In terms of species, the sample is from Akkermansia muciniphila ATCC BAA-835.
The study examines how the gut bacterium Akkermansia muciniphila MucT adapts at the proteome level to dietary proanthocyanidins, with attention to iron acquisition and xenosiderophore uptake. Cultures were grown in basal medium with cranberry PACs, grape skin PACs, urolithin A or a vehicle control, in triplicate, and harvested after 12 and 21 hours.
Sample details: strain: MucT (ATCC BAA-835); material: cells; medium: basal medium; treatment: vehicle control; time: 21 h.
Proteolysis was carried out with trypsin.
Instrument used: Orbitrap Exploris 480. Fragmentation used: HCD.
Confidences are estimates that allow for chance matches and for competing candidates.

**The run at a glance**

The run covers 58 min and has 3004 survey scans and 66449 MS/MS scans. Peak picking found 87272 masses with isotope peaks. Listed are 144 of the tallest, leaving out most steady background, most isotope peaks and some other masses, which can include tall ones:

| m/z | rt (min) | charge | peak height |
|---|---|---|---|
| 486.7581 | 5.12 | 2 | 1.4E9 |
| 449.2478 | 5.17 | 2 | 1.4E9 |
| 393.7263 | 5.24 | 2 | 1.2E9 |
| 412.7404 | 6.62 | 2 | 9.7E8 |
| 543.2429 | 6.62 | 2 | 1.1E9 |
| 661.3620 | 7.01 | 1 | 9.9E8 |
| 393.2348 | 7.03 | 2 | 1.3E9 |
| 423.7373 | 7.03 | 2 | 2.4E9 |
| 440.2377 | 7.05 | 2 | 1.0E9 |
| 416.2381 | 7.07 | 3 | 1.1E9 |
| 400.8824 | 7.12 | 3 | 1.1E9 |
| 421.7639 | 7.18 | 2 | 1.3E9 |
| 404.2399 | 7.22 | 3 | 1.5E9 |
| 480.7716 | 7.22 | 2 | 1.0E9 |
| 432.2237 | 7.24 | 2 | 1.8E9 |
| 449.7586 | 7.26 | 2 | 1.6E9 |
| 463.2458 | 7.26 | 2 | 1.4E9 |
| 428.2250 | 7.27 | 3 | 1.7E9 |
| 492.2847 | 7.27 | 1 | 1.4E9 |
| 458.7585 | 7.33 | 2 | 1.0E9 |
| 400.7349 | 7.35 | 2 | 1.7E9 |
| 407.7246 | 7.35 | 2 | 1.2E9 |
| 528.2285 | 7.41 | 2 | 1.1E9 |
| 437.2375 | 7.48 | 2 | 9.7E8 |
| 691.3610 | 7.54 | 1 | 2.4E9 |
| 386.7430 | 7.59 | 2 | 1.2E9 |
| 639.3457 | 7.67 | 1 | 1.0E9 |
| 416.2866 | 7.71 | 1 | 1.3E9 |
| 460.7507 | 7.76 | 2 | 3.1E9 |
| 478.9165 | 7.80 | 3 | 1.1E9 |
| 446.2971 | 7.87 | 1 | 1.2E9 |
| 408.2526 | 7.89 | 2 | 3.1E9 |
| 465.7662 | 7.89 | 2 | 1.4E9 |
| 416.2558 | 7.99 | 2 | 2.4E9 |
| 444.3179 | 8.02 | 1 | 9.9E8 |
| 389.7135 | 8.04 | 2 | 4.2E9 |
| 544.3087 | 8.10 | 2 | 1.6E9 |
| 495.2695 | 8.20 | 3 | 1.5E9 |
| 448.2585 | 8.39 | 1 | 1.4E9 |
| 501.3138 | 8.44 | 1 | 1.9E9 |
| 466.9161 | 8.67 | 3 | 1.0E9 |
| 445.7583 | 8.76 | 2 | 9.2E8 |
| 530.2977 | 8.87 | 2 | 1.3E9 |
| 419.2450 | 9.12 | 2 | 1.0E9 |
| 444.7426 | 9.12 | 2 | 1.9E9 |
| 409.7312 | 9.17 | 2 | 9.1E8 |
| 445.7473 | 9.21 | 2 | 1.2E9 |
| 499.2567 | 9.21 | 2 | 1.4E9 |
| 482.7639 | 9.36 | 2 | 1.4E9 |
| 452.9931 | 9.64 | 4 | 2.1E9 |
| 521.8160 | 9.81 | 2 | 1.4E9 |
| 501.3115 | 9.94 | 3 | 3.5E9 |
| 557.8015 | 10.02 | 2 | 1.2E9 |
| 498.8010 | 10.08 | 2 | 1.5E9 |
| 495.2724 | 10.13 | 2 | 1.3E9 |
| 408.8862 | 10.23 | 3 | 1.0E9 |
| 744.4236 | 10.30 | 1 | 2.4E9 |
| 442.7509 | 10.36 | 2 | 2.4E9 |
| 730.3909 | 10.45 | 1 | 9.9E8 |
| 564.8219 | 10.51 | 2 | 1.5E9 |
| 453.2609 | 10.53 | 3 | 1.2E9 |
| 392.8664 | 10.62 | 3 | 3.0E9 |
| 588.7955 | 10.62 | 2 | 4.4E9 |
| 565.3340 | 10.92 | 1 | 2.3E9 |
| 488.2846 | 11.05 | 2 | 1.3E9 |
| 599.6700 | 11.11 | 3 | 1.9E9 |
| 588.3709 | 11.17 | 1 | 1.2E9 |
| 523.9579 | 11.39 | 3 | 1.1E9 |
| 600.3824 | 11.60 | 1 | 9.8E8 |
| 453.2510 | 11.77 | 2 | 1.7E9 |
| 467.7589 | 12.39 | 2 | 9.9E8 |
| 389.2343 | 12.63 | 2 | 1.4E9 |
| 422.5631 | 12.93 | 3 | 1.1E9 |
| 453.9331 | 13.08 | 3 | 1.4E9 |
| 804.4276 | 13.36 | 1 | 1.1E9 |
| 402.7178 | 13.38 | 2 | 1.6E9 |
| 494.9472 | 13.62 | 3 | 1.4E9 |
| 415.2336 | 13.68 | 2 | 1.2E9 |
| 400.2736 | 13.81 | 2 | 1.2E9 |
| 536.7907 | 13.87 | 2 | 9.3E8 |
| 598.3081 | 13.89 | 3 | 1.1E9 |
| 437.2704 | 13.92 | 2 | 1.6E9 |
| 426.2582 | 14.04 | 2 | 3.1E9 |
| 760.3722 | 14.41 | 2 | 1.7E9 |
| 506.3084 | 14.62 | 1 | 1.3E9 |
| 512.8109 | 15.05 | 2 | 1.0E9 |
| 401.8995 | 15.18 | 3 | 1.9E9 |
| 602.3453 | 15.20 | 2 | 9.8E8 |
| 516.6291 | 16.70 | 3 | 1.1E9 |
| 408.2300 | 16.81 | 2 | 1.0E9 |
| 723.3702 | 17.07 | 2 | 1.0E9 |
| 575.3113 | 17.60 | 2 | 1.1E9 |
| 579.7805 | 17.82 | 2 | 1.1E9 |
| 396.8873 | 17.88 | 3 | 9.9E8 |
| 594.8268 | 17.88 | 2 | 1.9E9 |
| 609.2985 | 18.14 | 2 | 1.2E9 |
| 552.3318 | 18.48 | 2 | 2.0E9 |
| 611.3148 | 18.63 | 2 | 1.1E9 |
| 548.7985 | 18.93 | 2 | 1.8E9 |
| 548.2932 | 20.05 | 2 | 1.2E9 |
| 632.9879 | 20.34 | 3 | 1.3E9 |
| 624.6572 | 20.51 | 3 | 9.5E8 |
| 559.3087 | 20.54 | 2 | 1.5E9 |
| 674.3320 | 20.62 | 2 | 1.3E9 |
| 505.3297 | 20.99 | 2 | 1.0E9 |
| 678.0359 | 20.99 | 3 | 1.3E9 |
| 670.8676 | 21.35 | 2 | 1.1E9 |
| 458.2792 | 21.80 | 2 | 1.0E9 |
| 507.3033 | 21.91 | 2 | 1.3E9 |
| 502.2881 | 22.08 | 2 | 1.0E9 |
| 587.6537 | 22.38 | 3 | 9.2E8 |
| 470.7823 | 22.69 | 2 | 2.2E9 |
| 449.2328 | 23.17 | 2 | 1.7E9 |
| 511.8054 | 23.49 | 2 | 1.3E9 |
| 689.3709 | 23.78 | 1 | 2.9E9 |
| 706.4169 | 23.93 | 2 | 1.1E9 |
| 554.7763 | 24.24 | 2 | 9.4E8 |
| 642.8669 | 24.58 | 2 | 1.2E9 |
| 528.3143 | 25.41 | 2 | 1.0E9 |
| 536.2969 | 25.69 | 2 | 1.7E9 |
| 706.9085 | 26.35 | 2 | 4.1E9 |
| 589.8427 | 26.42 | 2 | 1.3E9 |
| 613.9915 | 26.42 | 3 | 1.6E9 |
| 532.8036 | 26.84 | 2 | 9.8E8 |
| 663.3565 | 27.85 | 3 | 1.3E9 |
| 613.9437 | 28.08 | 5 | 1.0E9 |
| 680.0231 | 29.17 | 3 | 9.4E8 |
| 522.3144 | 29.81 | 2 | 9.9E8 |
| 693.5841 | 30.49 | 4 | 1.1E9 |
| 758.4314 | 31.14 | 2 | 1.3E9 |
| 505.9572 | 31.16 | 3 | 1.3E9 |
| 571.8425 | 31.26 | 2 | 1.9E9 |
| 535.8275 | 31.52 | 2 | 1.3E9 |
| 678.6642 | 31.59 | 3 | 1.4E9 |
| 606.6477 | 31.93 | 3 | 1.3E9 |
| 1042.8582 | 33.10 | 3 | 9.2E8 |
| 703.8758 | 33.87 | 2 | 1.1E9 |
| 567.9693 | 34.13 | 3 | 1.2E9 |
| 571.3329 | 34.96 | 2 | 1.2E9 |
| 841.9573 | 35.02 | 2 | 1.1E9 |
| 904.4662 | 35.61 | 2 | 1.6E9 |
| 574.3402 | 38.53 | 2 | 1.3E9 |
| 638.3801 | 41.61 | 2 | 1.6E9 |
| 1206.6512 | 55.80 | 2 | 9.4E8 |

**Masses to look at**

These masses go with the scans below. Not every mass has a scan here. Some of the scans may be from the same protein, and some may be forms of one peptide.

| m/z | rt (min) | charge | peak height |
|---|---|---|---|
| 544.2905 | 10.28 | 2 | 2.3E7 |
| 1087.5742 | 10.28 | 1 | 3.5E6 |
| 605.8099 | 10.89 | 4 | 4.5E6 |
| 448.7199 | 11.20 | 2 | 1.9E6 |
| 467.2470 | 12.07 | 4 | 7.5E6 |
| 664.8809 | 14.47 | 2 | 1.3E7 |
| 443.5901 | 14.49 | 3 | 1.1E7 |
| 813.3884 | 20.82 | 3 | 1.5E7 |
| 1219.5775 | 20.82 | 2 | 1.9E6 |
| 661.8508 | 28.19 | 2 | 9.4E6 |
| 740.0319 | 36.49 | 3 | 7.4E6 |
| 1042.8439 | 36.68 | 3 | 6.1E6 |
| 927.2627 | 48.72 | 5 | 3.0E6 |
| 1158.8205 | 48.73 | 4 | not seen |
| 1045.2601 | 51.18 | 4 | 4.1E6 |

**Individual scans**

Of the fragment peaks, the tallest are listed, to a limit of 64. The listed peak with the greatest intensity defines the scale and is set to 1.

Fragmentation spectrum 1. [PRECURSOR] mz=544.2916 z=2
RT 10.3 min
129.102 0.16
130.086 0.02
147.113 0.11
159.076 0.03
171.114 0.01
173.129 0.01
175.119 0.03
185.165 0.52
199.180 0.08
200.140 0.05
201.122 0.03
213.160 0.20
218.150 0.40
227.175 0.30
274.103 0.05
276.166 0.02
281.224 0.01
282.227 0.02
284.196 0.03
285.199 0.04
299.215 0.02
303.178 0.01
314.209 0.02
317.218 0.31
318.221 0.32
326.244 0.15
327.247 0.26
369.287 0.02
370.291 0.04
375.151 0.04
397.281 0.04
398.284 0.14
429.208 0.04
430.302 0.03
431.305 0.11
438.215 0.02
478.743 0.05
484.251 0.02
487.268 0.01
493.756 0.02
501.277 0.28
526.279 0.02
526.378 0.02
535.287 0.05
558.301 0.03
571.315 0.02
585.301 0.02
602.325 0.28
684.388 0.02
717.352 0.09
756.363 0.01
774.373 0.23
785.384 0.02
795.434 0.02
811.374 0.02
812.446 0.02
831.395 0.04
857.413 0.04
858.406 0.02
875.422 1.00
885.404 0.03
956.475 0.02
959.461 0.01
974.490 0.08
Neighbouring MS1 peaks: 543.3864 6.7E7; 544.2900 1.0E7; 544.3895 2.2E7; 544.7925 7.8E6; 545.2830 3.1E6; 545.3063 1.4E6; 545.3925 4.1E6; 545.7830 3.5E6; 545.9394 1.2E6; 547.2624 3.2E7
Explained peaks: 175.12 is y1+ | 501.28 is y5+ | 602.33 is y6+ | 717.35 is y7+ | 774.37 is y8+ | 875.42 is y9+ | 438.22 is y9++ | 974.49 is y10+ | 213.16 is b2+ | 314.21 is b3+ | 484.25 is y5-NH3+ | 585.30 is y6-NH3+ | 756.36 is y8-H2O+ | 857.41 is y9-H2O+ | 429.21 is y9-H2O++ | 956.48 is y10-H2O+ | 478.74 is y10-H2O++ | 185.17 is a2+ | 535.29 is parent-H2O++ | 159.08 is int. TG | 173.13 is int. VT-CO | 201.12 is int. VT | 274.10 is int. TGD | 375.15 is int. TGDT
First choice: IVTGDTPGTAR [firm, 99%]
From: P-type Ca(2+) transporter (Amuc_0218, B2UMB2)

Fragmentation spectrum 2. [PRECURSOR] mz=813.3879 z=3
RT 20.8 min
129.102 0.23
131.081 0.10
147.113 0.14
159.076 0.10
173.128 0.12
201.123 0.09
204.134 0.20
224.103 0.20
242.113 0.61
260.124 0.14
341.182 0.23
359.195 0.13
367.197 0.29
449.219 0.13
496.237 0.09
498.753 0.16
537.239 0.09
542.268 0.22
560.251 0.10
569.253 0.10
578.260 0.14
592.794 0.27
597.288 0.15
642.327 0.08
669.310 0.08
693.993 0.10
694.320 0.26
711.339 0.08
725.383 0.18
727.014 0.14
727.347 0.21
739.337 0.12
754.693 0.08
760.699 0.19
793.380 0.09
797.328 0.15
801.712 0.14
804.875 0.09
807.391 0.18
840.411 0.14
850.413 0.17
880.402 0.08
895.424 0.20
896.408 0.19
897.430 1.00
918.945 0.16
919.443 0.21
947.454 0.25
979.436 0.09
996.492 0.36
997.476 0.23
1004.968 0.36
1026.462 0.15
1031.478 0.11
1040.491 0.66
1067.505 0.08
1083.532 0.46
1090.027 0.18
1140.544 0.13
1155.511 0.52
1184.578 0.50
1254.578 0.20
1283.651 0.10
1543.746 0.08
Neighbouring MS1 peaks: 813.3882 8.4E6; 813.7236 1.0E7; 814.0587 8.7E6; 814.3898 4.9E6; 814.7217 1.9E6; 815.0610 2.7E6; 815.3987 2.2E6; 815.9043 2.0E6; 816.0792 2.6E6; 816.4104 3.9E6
Explained peaks: 147.11 is y1+ | 204.13 is y2+ | 367.20 is y3+ | 496.24 is y4+ | 597.29 is y5+ | 725.38 is y6+ | 840.41 is y7+ | 897.43 is y8+ | 449.22 is y8++ | 996.49 is y9+ | 498.75 is y9++ | 1083.53 is y10+ | 542.27 is y10++ | 1184.58 is y11+ | 592.79 is y11++ | 1283.65 is y12+ | 642.33 is y12++ | 850.41 is y16++ | 918.95 is y17++ | 947.45 is y18++ | 1004.97 is y19++ | 1040.49 is y20++ | 1090.03 is y21++ | 727.01 is y21+++ | 1140.54 is y22++ | 760.70 is y22+++ | 159.08 is b2+ | 260.12 is b3+ | 359.20 is b4+ | 739.34 is b8+ | 895.42 is b10+ | 1026.46 is b11+ | 1155.51 is b12+ | 578.26 is b12++ | 1254.58 is b13+ | 129.10 is y1-H2O+ | 880.40 is y8-NH3+ | 1031.48 is y20-H2O++ | 242.11 is b3-H2O+ | 341.18 is b4-H2O+ | 569.25 is b12-H2O++ | 669.31 is b14-H2O++ | 131.08 is a2+ | 711.34 is a8+ | 807.39 is parent-H2O+++ | 173.13 is int. TV-CO | 201.12 is int. TV | 727.35 is y21+++ isotope | 919.44 is y17++ isotope
First choice: GTTVADGHGVMEVTSVGDKTEYGK [firm, 99%]
From: P-type Ca(2+) transporter (Amuc_0218, B2UMB2)

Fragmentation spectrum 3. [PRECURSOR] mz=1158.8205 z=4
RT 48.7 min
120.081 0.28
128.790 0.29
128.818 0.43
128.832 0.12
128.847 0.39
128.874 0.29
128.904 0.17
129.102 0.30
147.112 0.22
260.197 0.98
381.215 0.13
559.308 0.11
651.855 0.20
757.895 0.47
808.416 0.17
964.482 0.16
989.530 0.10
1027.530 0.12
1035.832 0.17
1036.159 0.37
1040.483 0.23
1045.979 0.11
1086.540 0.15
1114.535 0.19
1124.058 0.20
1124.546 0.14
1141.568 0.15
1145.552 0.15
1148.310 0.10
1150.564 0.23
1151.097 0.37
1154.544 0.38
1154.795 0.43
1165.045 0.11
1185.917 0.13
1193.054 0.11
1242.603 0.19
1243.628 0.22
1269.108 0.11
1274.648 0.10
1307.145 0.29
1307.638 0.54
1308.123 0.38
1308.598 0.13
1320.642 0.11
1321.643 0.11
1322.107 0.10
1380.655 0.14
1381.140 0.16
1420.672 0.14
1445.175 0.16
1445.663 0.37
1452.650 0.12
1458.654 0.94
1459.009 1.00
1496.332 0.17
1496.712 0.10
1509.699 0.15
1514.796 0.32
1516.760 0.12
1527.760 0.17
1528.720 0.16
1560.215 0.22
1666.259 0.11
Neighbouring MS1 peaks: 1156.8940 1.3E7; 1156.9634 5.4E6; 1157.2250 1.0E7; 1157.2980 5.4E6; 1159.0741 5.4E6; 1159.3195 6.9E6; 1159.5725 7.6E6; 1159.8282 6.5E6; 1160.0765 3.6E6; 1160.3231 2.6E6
Explained peaks: 147.11 is y1+ | 260.20 is y2+ | 381.22 is y6++ | 989.53 is y8+ | 651.86 is y11++ | 1514.80 is y13+ | 757.90 is y13++ | 808.42 is y14++ | 1124.55 is y19++ | 1269.11 is y22++ | 1035.83 is y27+++ | 1527.76 is b13+ | 1193.05 is b21++ | 1242.60 is b22++ | 1307.15 is b23++ | 1380.66 is b24++ | 1445.18 is b25++ | 129.10 is y1-H2O+ | 1666.26 is y29-H2O++ | 1509.70 is b13-H2O+ | 1154.54 is parent-NH3++++ | 120.08 is Imm-F | 1036.16 is y27+++ isotope | 1154.80 is parent-NH3++++ isotope | 1307.64 is b23++ isotope
First choice: EIGRQIGLWTEEDSPDRLMTGVEFEQTPDAELLDRVMDLK [good, 90%]
From: P-type Ca(2+) transporter (Amuc_0218, B2UMB2)

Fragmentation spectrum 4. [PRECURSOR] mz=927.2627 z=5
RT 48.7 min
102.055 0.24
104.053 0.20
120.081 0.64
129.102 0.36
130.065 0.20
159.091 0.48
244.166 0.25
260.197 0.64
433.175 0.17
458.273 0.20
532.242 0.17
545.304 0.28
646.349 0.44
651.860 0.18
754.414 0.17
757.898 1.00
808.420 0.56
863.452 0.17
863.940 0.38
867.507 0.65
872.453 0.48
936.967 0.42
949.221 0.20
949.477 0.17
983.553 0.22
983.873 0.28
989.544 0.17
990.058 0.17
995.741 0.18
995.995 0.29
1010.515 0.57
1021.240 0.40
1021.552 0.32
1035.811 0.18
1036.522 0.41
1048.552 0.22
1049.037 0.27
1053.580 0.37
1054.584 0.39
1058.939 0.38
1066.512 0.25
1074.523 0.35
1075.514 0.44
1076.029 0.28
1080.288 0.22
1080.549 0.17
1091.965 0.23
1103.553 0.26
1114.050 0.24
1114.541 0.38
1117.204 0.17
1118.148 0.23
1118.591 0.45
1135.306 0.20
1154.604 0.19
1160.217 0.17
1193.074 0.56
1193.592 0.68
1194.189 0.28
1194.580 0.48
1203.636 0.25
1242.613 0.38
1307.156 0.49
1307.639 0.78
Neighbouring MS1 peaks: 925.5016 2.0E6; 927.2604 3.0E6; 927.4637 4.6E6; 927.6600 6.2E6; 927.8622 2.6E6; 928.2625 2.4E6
The same neutral mass as scan 3, in a different charge state and at about the same time. Shared peaks include that scan's b21++, b22++, y2+, y8+, y11++, y13++ and y14++.
Explained peaks: 260.20 is y2+ | 989.54 is y8+ | 651.86 is y11++ | 757.90 is y13++ | 808.42 is y14++ | 872.45 is y15++ | 936.97 is y16++ | 1010.52 is y17++ | 1117.20 is y29+++ | 1160.22 is y30+++ | 754.41 is b7+ | 867.51 is b8+ | 1053.58 is b9+ | 1114.05 is b19++ | 1193.07 is b21++ | 1242.61 is b22++ | 129.10 is y1-H2O+ | 863.45 is y15-H2O++ | 863.94 is y15-NH3++ | 1066.51 is y18-NH3++ | 1194.58 is y21-H2O++ | 102.06 is a1+ | 104.05 is Imm-M | 120.08 is Imm-F | 159.09 is Imm-W | 1054.58 is b9+ isotope
First choice: EIGRQIGLWTEEDSPDRLMTGVEFEQTPDAELLDRVMDLK [good, 90%]
From: P-type Ca(2+) transporter (Amuc_0218, B2UMB2)

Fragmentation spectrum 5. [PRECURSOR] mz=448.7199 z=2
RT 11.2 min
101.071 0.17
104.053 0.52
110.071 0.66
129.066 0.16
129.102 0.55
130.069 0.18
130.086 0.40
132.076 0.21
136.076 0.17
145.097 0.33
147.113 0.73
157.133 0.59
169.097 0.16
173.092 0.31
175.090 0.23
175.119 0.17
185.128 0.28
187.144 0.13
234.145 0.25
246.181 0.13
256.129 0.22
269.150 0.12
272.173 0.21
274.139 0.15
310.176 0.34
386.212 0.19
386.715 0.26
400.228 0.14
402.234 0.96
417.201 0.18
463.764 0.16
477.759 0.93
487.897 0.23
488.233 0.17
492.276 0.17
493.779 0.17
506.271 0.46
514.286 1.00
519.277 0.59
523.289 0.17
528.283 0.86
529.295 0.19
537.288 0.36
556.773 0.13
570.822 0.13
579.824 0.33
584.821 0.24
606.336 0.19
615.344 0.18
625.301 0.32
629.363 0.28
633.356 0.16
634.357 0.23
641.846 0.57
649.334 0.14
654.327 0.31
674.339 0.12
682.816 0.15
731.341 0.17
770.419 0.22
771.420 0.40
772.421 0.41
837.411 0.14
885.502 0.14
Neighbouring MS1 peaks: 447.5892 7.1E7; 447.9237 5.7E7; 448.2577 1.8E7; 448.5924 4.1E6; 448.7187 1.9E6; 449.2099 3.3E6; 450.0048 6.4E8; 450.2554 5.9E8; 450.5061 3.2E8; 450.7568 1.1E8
Explained peaks: 147.11 is y1+ | 310.18 is y2+ | 523.29 is y4+ | 654.33 is y5+ | 129.10 is y1-H2O+ | 130.09 is y1-NH3+ | 506.27 is y4-NH3+ | 101.07 is Imm-Q | 104.05 is Imm-M | 136.08 is Imm-Y
First choice: NQMNVYK [fair, 80%]
From: P-type Ca(2+) transporter (Amuc_0218, B2UMB2), if the peptide is right

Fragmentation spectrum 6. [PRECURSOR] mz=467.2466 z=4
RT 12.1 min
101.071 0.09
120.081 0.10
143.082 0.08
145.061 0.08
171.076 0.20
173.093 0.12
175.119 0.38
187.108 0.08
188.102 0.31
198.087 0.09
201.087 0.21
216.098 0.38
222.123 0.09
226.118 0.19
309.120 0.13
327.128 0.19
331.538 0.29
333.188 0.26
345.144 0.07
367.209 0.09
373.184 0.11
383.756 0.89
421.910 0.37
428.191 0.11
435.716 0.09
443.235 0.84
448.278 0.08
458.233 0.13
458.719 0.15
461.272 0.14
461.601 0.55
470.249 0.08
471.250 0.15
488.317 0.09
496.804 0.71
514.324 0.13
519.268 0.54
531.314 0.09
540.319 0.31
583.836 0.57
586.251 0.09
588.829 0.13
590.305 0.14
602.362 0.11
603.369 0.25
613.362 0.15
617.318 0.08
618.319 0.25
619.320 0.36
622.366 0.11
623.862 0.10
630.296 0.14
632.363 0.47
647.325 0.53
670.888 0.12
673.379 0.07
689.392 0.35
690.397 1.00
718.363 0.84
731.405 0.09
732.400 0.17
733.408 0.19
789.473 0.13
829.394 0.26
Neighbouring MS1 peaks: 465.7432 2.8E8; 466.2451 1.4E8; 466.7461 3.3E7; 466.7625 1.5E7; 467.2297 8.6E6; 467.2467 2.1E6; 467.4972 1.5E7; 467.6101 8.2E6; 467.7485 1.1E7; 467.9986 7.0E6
Explained peaks: none
First choice: no reliable match

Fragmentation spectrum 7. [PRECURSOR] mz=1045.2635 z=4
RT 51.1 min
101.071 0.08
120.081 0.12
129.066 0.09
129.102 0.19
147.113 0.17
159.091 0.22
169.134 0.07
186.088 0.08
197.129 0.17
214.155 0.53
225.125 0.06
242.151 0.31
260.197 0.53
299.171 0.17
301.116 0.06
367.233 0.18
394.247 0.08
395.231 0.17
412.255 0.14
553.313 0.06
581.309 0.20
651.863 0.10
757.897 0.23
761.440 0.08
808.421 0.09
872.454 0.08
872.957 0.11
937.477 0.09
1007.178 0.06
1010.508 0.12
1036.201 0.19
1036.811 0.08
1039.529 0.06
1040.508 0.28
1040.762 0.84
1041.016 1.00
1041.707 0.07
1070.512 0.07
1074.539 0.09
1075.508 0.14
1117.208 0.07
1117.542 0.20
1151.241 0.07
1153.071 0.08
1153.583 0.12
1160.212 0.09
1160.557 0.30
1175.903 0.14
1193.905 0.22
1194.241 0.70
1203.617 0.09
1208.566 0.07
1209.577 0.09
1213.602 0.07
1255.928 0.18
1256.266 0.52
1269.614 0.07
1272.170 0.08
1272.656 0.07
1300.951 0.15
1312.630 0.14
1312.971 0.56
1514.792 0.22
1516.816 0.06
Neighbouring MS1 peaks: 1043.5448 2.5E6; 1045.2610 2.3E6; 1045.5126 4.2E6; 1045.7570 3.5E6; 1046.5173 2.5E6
Explained peaks: 147.11 is y1+ | 260.20 is y2+ | 761.44 is y6+ | 651.86 is y11++ | 1514.79 is y13+ | 757.90 is y13++ | 808.42 is y14++ | 872.45 is y15++ | 1010.51 is y17++ | 1153.07 is y20++ | 1203.62 is y21++ | 1117.21 is y29+++ | 1160.21 is y30+++ | 1193.91 is y31+++ | 1255.93 is y32+++ | 1312.63 is y34+++ | 242.15 is b2+ | 299.17 is b3+ | 412.26 is b4+ | 129.10 is y1-H2O+ | 225.13 is b2-NH3+ | 394.25 is b4-H2O+ | 395.23 is b4-NH3+ | 581.31 is b5-NH3+ | 1070.51 is b19-H2O++ | 1208.57 is b21-H2O++ | 101.07 is a1+ | 214.16 is a2+ | 1040.51 is parent-H2O++++ | 1040.76 is parent-NH3++++ | 120.08 is Imm-F | 159.09 is Imm-W | 872.96 is y15++ isotope | 1041.02 is parent-NH3++++ isotope | 1117.54 is y29+++ isotope | 1160.56 is y30+++ isotope | 1194.24 is y31+++ isotope | 1256.27 is y32+++ isotope | 1312.97 is y34+++ isotope
First choice: QIGLWTEEDSPDRLMTGVEFEQTPDAELLDRVMDLK at M+1 [good, 90%]
From: P-type Ca(2+) transporter (Amuc_0218, B2UMB2)

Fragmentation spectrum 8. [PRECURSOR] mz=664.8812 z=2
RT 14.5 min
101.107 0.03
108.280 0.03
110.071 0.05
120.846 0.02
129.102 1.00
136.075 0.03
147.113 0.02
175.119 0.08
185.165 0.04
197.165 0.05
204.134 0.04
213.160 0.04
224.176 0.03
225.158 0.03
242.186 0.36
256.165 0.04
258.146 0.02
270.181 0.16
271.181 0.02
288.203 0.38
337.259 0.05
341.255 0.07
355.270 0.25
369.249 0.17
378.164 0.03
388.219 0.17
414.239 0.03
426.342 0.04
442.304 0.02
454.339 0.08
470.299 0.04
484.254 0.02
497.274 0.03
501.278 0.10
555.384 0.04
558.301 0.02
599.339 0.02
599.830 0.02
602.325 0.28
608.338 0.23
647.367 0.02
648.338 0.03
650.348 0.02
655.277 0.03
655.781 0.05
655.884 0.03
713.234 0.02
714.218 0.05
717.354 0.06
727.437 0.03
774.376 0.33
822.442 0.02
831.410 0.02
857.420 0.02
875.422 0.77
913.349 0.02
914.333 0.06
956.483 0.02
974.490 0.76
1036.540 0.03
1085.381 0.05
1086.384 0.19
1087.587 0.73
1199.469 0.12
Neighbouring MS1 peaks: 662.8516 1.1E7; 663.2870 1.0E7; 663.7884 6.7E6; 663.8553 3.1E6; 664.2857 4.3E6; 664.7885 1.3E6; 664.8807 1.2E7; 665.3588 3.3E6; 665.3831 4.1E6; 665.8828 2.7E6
Against scan 1, the neutral mass is about 241.18 Da heavier. The peaks in common include that scan's y1+, y5+, y6+, y7+, y8+, y9+ and y10+. Shifted by that mass: that scan's b2+ to 454.34 (b4+ here), b3+ to 555.38 (b5+ here).
Explained peaks: 175.12 is y1+ | 501.28 is y5+ | 602.33 is y6+ | 717.35 is y7+ | 774.38 is y8+ | 875.42 is y9+ | 974.49 is y10+ | 608.34 is y12++ | 242.19 is b2+ | 355.27 is b3+ | 454.34 is b4+ | 555.38 is b5+ | 727.44 is b7+ | 484.25 is y5-NH3+ | 956.48 is y10-H2O+ | 599.34 is y12-H2O++ | 599.83 is y12-NH3++ | 224.18 is b2-H2O+ | 225.16 is b2-NH3+ | 337.26 is b3-H2O+ | 426.34 is a4+ | 185.17 is int. IV-CO | 213.16 is int. IV | 258.15 is int. VTG | 341.26 is int. KIV | 442.30 is int. KIVT | 101.11 is Imm-K
First choice: IKIVTGDTPGTAR [firm, 99%]
From: P-type Ca(2+) transporter (Amuc_0218, B2UMB2)

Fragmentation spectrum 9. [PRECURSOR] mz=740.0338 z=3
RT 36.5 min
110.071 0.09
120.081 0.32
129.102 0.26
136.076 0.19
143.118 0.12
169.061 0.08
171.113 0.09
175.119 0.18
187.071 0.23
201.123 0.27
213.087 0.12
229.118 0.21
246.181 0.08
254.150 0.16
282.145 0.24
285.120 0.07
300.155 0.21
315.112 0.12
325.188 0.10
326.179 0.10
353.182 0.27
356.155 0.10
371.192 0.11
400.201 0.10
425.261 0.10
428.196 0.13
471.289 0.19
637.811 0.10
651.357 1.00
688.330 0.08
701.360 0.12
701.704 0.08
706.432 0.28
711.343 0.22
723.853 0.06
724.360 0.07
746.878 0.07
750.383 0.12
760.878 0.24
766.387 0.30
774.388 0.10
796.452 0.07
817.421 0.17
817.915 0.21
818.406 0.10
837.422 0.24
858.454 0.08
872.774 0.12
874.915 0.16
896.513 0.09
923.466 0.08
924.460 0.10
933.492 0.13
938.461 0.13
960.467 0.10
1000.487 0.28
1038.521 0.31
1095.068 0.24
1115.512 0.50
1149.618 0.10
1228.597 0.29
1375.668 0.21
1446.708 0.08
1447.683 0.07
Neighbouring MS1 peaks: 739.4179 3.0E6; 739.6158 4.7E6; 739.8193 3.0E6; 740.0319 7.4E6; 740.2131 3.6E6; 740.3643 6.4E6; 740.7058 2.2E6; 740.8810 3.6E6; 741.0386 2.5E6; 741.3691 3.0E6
Explained peaks: 175.12 is y1+ | 425.26 is y3+ | 651.36 is y5+ | 326.18 is y5++ | 766.39 is y6+ | 837.42 is y7+ | 1000.49 is y8+ | 1115.51 is y9+ | 1228.60 is y10+ | 1375.67 is y11+ | 688.33 is y11++ | 1446.71 is y12+ | 723.85 is y12++ | 874.92 is y15++ | 187.07 is b2+ | 300.16 is b3+ | 371.19 is b4+ | 169.06 is b2-H2O+ | 282.15 is b3-H2O+ | 353.18 is b4-H2O+ | 143.12 is int. GI-CO | 171.11 is int. GI | 201.12 is int. LD-CO | 213.09 is int. DP | 229.12 is int. LD | 110.07 is Imm-H | 120.08 is Imm-F | 136.08 is Imm-Y | 724.36 is y12++ isotope
First choice: EGIAVNSTAFLDYADPEHIR [firm, 99%]
From: P-type Ca(2+) transporter (Amuc_0218, B2UMB2)

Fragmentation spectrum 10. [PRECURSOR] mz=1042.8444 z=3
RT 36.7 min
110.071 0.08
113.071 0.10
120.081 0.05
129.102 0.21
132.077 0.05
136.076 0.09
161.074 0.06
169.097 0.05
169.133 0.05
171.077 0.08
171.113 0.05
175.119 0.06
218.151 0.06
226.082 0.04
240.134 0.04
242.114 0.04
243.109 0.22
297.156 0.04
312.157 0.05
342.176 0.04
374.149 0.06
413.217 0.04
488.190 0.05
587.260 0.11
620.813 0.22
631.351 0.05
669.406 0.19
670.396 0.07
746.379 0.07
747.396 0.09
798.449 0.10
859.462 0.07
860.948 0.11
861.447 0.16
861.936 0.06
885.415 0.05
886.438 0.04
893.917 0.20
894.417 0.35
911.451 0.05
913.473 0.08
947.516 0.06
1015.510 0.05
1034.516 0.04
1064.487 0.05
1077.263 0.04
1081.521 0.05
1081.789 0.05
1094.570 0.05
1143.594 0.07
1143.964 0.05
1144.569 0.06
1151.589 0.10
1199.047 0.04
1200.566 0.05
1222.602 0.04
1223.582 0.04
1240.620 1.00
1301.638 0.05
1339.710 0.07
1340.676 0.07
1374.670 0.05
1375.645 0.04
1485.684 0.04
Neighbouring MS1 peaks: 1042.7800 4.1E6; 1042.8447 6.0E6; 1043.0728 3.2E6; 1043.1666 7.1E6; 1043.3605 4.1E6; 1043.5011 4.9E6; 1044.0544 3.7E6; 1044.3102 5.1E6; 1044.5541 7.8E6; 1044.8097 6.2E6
Explained peaks: 175.12 is y1+ | 669.41 is y6+ | 798.45 is y7+ | 913.47 is y8+ | 1240.62 is y11+ | 620.81 is y11++ | 243.11 is b2+ | 374.15 is b3+ | 488.19 is b4+ | 587.26 is b5+ | 1064.49 is b9+ | 893.92 is b16++ | 1222.60 is y11-H2O+ | 1223.58 is y11-NH3+ | 226.08 is b2-NH3+ | 171.11 is int. GL | 342.18 is int. GLGN | 120.08 is Imm-F | 136.08 is Imm-Y | 894.42 is b16++ isotope
First choice: NQMNVYKADFYGLGNAVPTEDEPGNLIR at M+1 [good, 90%]
From: P-type Ca(2+) transporter (Amuc_0218, B2UMB2)

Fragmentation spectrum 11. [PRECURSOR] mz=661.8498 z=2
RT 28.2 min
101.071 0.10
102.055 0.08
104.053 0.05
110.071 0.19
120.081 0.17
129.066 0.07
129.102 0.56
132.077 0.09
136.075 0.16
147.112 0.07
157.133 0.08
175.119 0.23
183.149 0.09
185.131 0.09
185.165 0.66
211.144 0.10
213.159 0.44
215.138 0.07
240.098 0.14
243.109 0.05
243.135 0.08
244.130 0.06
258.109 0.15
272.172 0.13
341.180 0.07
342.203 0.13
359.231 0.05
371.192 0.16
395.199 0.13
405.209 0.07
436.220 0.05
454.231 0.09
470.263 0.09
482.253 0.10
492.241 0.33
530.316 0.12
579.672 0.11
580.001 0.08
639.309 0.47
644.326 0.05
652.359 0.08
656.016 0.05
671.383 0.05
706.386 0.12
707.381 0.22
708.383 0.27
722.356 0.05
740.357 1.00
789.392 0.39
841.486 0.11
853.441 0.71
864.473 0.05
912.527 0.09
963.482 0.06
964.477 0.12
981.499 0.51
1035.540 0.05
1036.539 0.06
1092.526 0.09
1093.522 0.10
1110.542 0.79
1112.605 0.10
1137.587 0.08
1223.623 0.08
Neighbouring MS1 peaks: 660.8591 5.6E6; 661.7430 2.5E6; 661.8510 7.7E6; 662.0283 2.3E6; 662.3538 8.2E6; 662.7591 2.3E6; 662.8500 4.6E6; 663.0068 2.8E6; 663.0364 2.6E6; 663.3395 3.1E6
Explained peaks: 175.12 is y1+ | 405.21 is y3+ | 492.24 is y4+ | 639.31 is y5+ | 740.36 is y6+ | 853.44 is y7+ | 981.50 is y8+ | 1110.54 is y9+ | 1223.62 is y10+ | 213.16 is b2+ | 342.20 is b3+ | 470.26 is b4+ | 963.48 is y8-H2O+ | 964.48 is y8-NH3+ | 482.25 is y8-H2O++ | 1092.53 is y9-H2O+ | 1093.52 is y9-NH3+ | 185.17 is a2+ | 215.14 is int. LT | 240.10 is int. EQ-H2O | 243.14 is int. LE | 258.11 is int. EQ | 371.19 is int. LEQ | 101.07 is Imm-Q | 102.06 is Imm-E | 120.08 is Imm-F
First choice: VLEQLTFSTER [firm, 99%]
From: P-type Ca(2+) transporter (Amuc_0218, B2UMB2)

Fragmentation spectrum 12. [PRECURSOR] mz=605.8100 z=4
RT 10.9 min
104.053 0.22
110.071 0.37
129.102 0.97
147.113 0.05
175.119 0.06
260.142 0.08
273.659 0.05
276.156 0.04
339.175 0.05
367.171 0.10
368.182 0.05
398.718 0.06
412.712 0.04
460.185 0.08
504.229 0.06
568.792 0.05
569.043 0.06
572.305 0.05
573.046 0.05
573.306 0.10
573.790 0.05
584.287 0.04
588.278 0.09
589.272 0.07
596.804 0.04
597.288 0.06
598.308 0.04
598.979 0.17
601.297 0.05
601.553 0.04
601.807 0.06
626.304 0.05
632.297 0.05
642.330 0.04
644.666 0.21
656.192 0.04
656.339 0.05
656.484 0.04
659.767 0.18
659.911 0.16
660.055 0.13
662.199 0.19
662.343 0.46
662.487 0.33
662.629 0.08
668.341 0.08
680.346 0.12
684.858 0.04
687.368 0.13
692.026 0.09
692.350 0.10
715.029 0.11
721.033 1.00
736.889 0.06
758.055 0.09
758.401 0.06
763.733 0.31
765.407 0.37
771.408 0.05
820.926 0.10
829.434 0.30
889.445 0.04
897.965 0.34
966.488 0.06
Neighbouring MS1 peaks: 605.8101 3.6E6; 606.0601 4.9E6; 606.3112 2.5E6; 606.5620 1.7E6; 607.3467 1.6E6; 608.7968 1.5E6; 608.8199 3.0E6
Explained peaks: 175.12 is y1+ | 273.66 is y4++ | 572.31 is y9++ | 680.35 is y11++ | 736.89 is y12++ | 765.41 is y13++ | 829.43 is y14++ | 897.97 is y15++ | 598.98 is y15+++ | 966.49 is y16++ | 644.67 is y16+++ | 668.34 is y17+++ | 692.03 is y18+++ | 721.03 is y19+++ | 763.73 is y20+++ | 573.05 is y20++++ | 260.14 is b2+ | 626.30 is b6+ | 771.41 is y6-NH3+ | 820.93 is y14-NH3++ | 889.45 is y15-NH3++ | 598.31 is a6+ | 601.30 is parent-H2O++++ | 601.55 is parent-NH3++++ | 367.17 is int. SAAH | 104.05 is Imm-M | 110.07 is Imm-H | 601.81 is parent-NH3++++ isotope
First choice: MKSAAHHQGLSEQQVLENRTR [firm, 99%]
From: P-type Ca(2+) transporter (Amuc_0218, B2UMB2)

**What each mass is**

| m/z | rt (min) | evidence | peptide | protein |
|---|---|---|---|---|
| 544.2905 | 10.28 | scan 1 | IVTGDTPGTAR | P-type Ca(2+) transporter (B2UMB2) |
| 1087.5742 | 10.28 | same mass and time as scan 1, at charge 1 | IVTGDTPGTAR | P-type Ca(2+) transporter (B2UMB2) |
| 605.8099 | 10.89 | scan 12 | MKSAAHHQGLSEQQVLENRTR | P-type Ca(2+) transporter (B2UMB2) |
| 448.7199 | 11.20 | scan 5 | NQMNVYK (uncertain) | P-type Ca(2+) transporter (B2UMB2), if the peptide is right |
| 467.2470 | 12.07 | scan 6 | not assigned | - |
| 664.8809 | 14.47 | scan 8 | IKIVTGDTPGTAR | P-type Ca(2+) transporter (B2UMB2) |
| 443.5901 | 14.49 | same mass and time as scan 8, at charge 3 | IKIVTGDTPGTAR | P-type Ca(2+) transporter (B2UMB2) |
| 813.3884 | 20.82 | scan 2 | GTTVADGHGVMEVTSVGDKTEYGK | P-type Ca(2+) transporter (B2UMB2) |
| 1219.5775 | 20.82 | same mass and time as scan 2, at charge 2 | GTTVADGHGVMEVTSVGDKTEYGK | P-type Ca(2+) transporter (B2UMB2) |
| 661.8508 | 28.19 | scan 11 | VLEQLTFSTER | P-type Ca(2+) transporter (B2UMB2) |
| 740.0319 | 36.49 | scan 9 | EGIAVNSTAFLDYADPEHIR | P-type Ca(2+) transporter (B2UMB2) |
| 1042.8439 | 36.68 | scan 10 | NQMNVYKADFYGLGNAVPTEDEPGNLIR at M+1 | P-type Ca(2+) transporter (B2UMB2) |
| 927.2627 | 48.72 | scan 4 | EIGRQIGLWTEEDSPDRLMTGVEFEQTPDAELLDRVMDLK | P-type Ca(2+) transporter (B2UMB2) |
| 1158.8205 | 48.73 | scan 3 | EIGRQIGLWTEEDSPDRLMTGVEFEQTPDAELLDRVMDLK | P-type Ca(2+) transporter (B2UMB2) |
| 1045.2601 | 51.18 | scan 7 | QIGLWTEEDSPDRLMTGVEFEQTPDAELLDRVMDLK at M+1 | P-type Ca(2+) transporter (B2UMB2) |

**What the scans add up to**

- Scans 1, 2, 3, 4, 7, 8, 9, 10, 11 and 12: 9 peptides of P-type Ca(2+) transporter (Amuc_0218, B2UMB2). These scans cover residues 1-21, 194-217, 346-393, 423-433 and 551-603 of its 918 residues. Scan 5 may belong here too.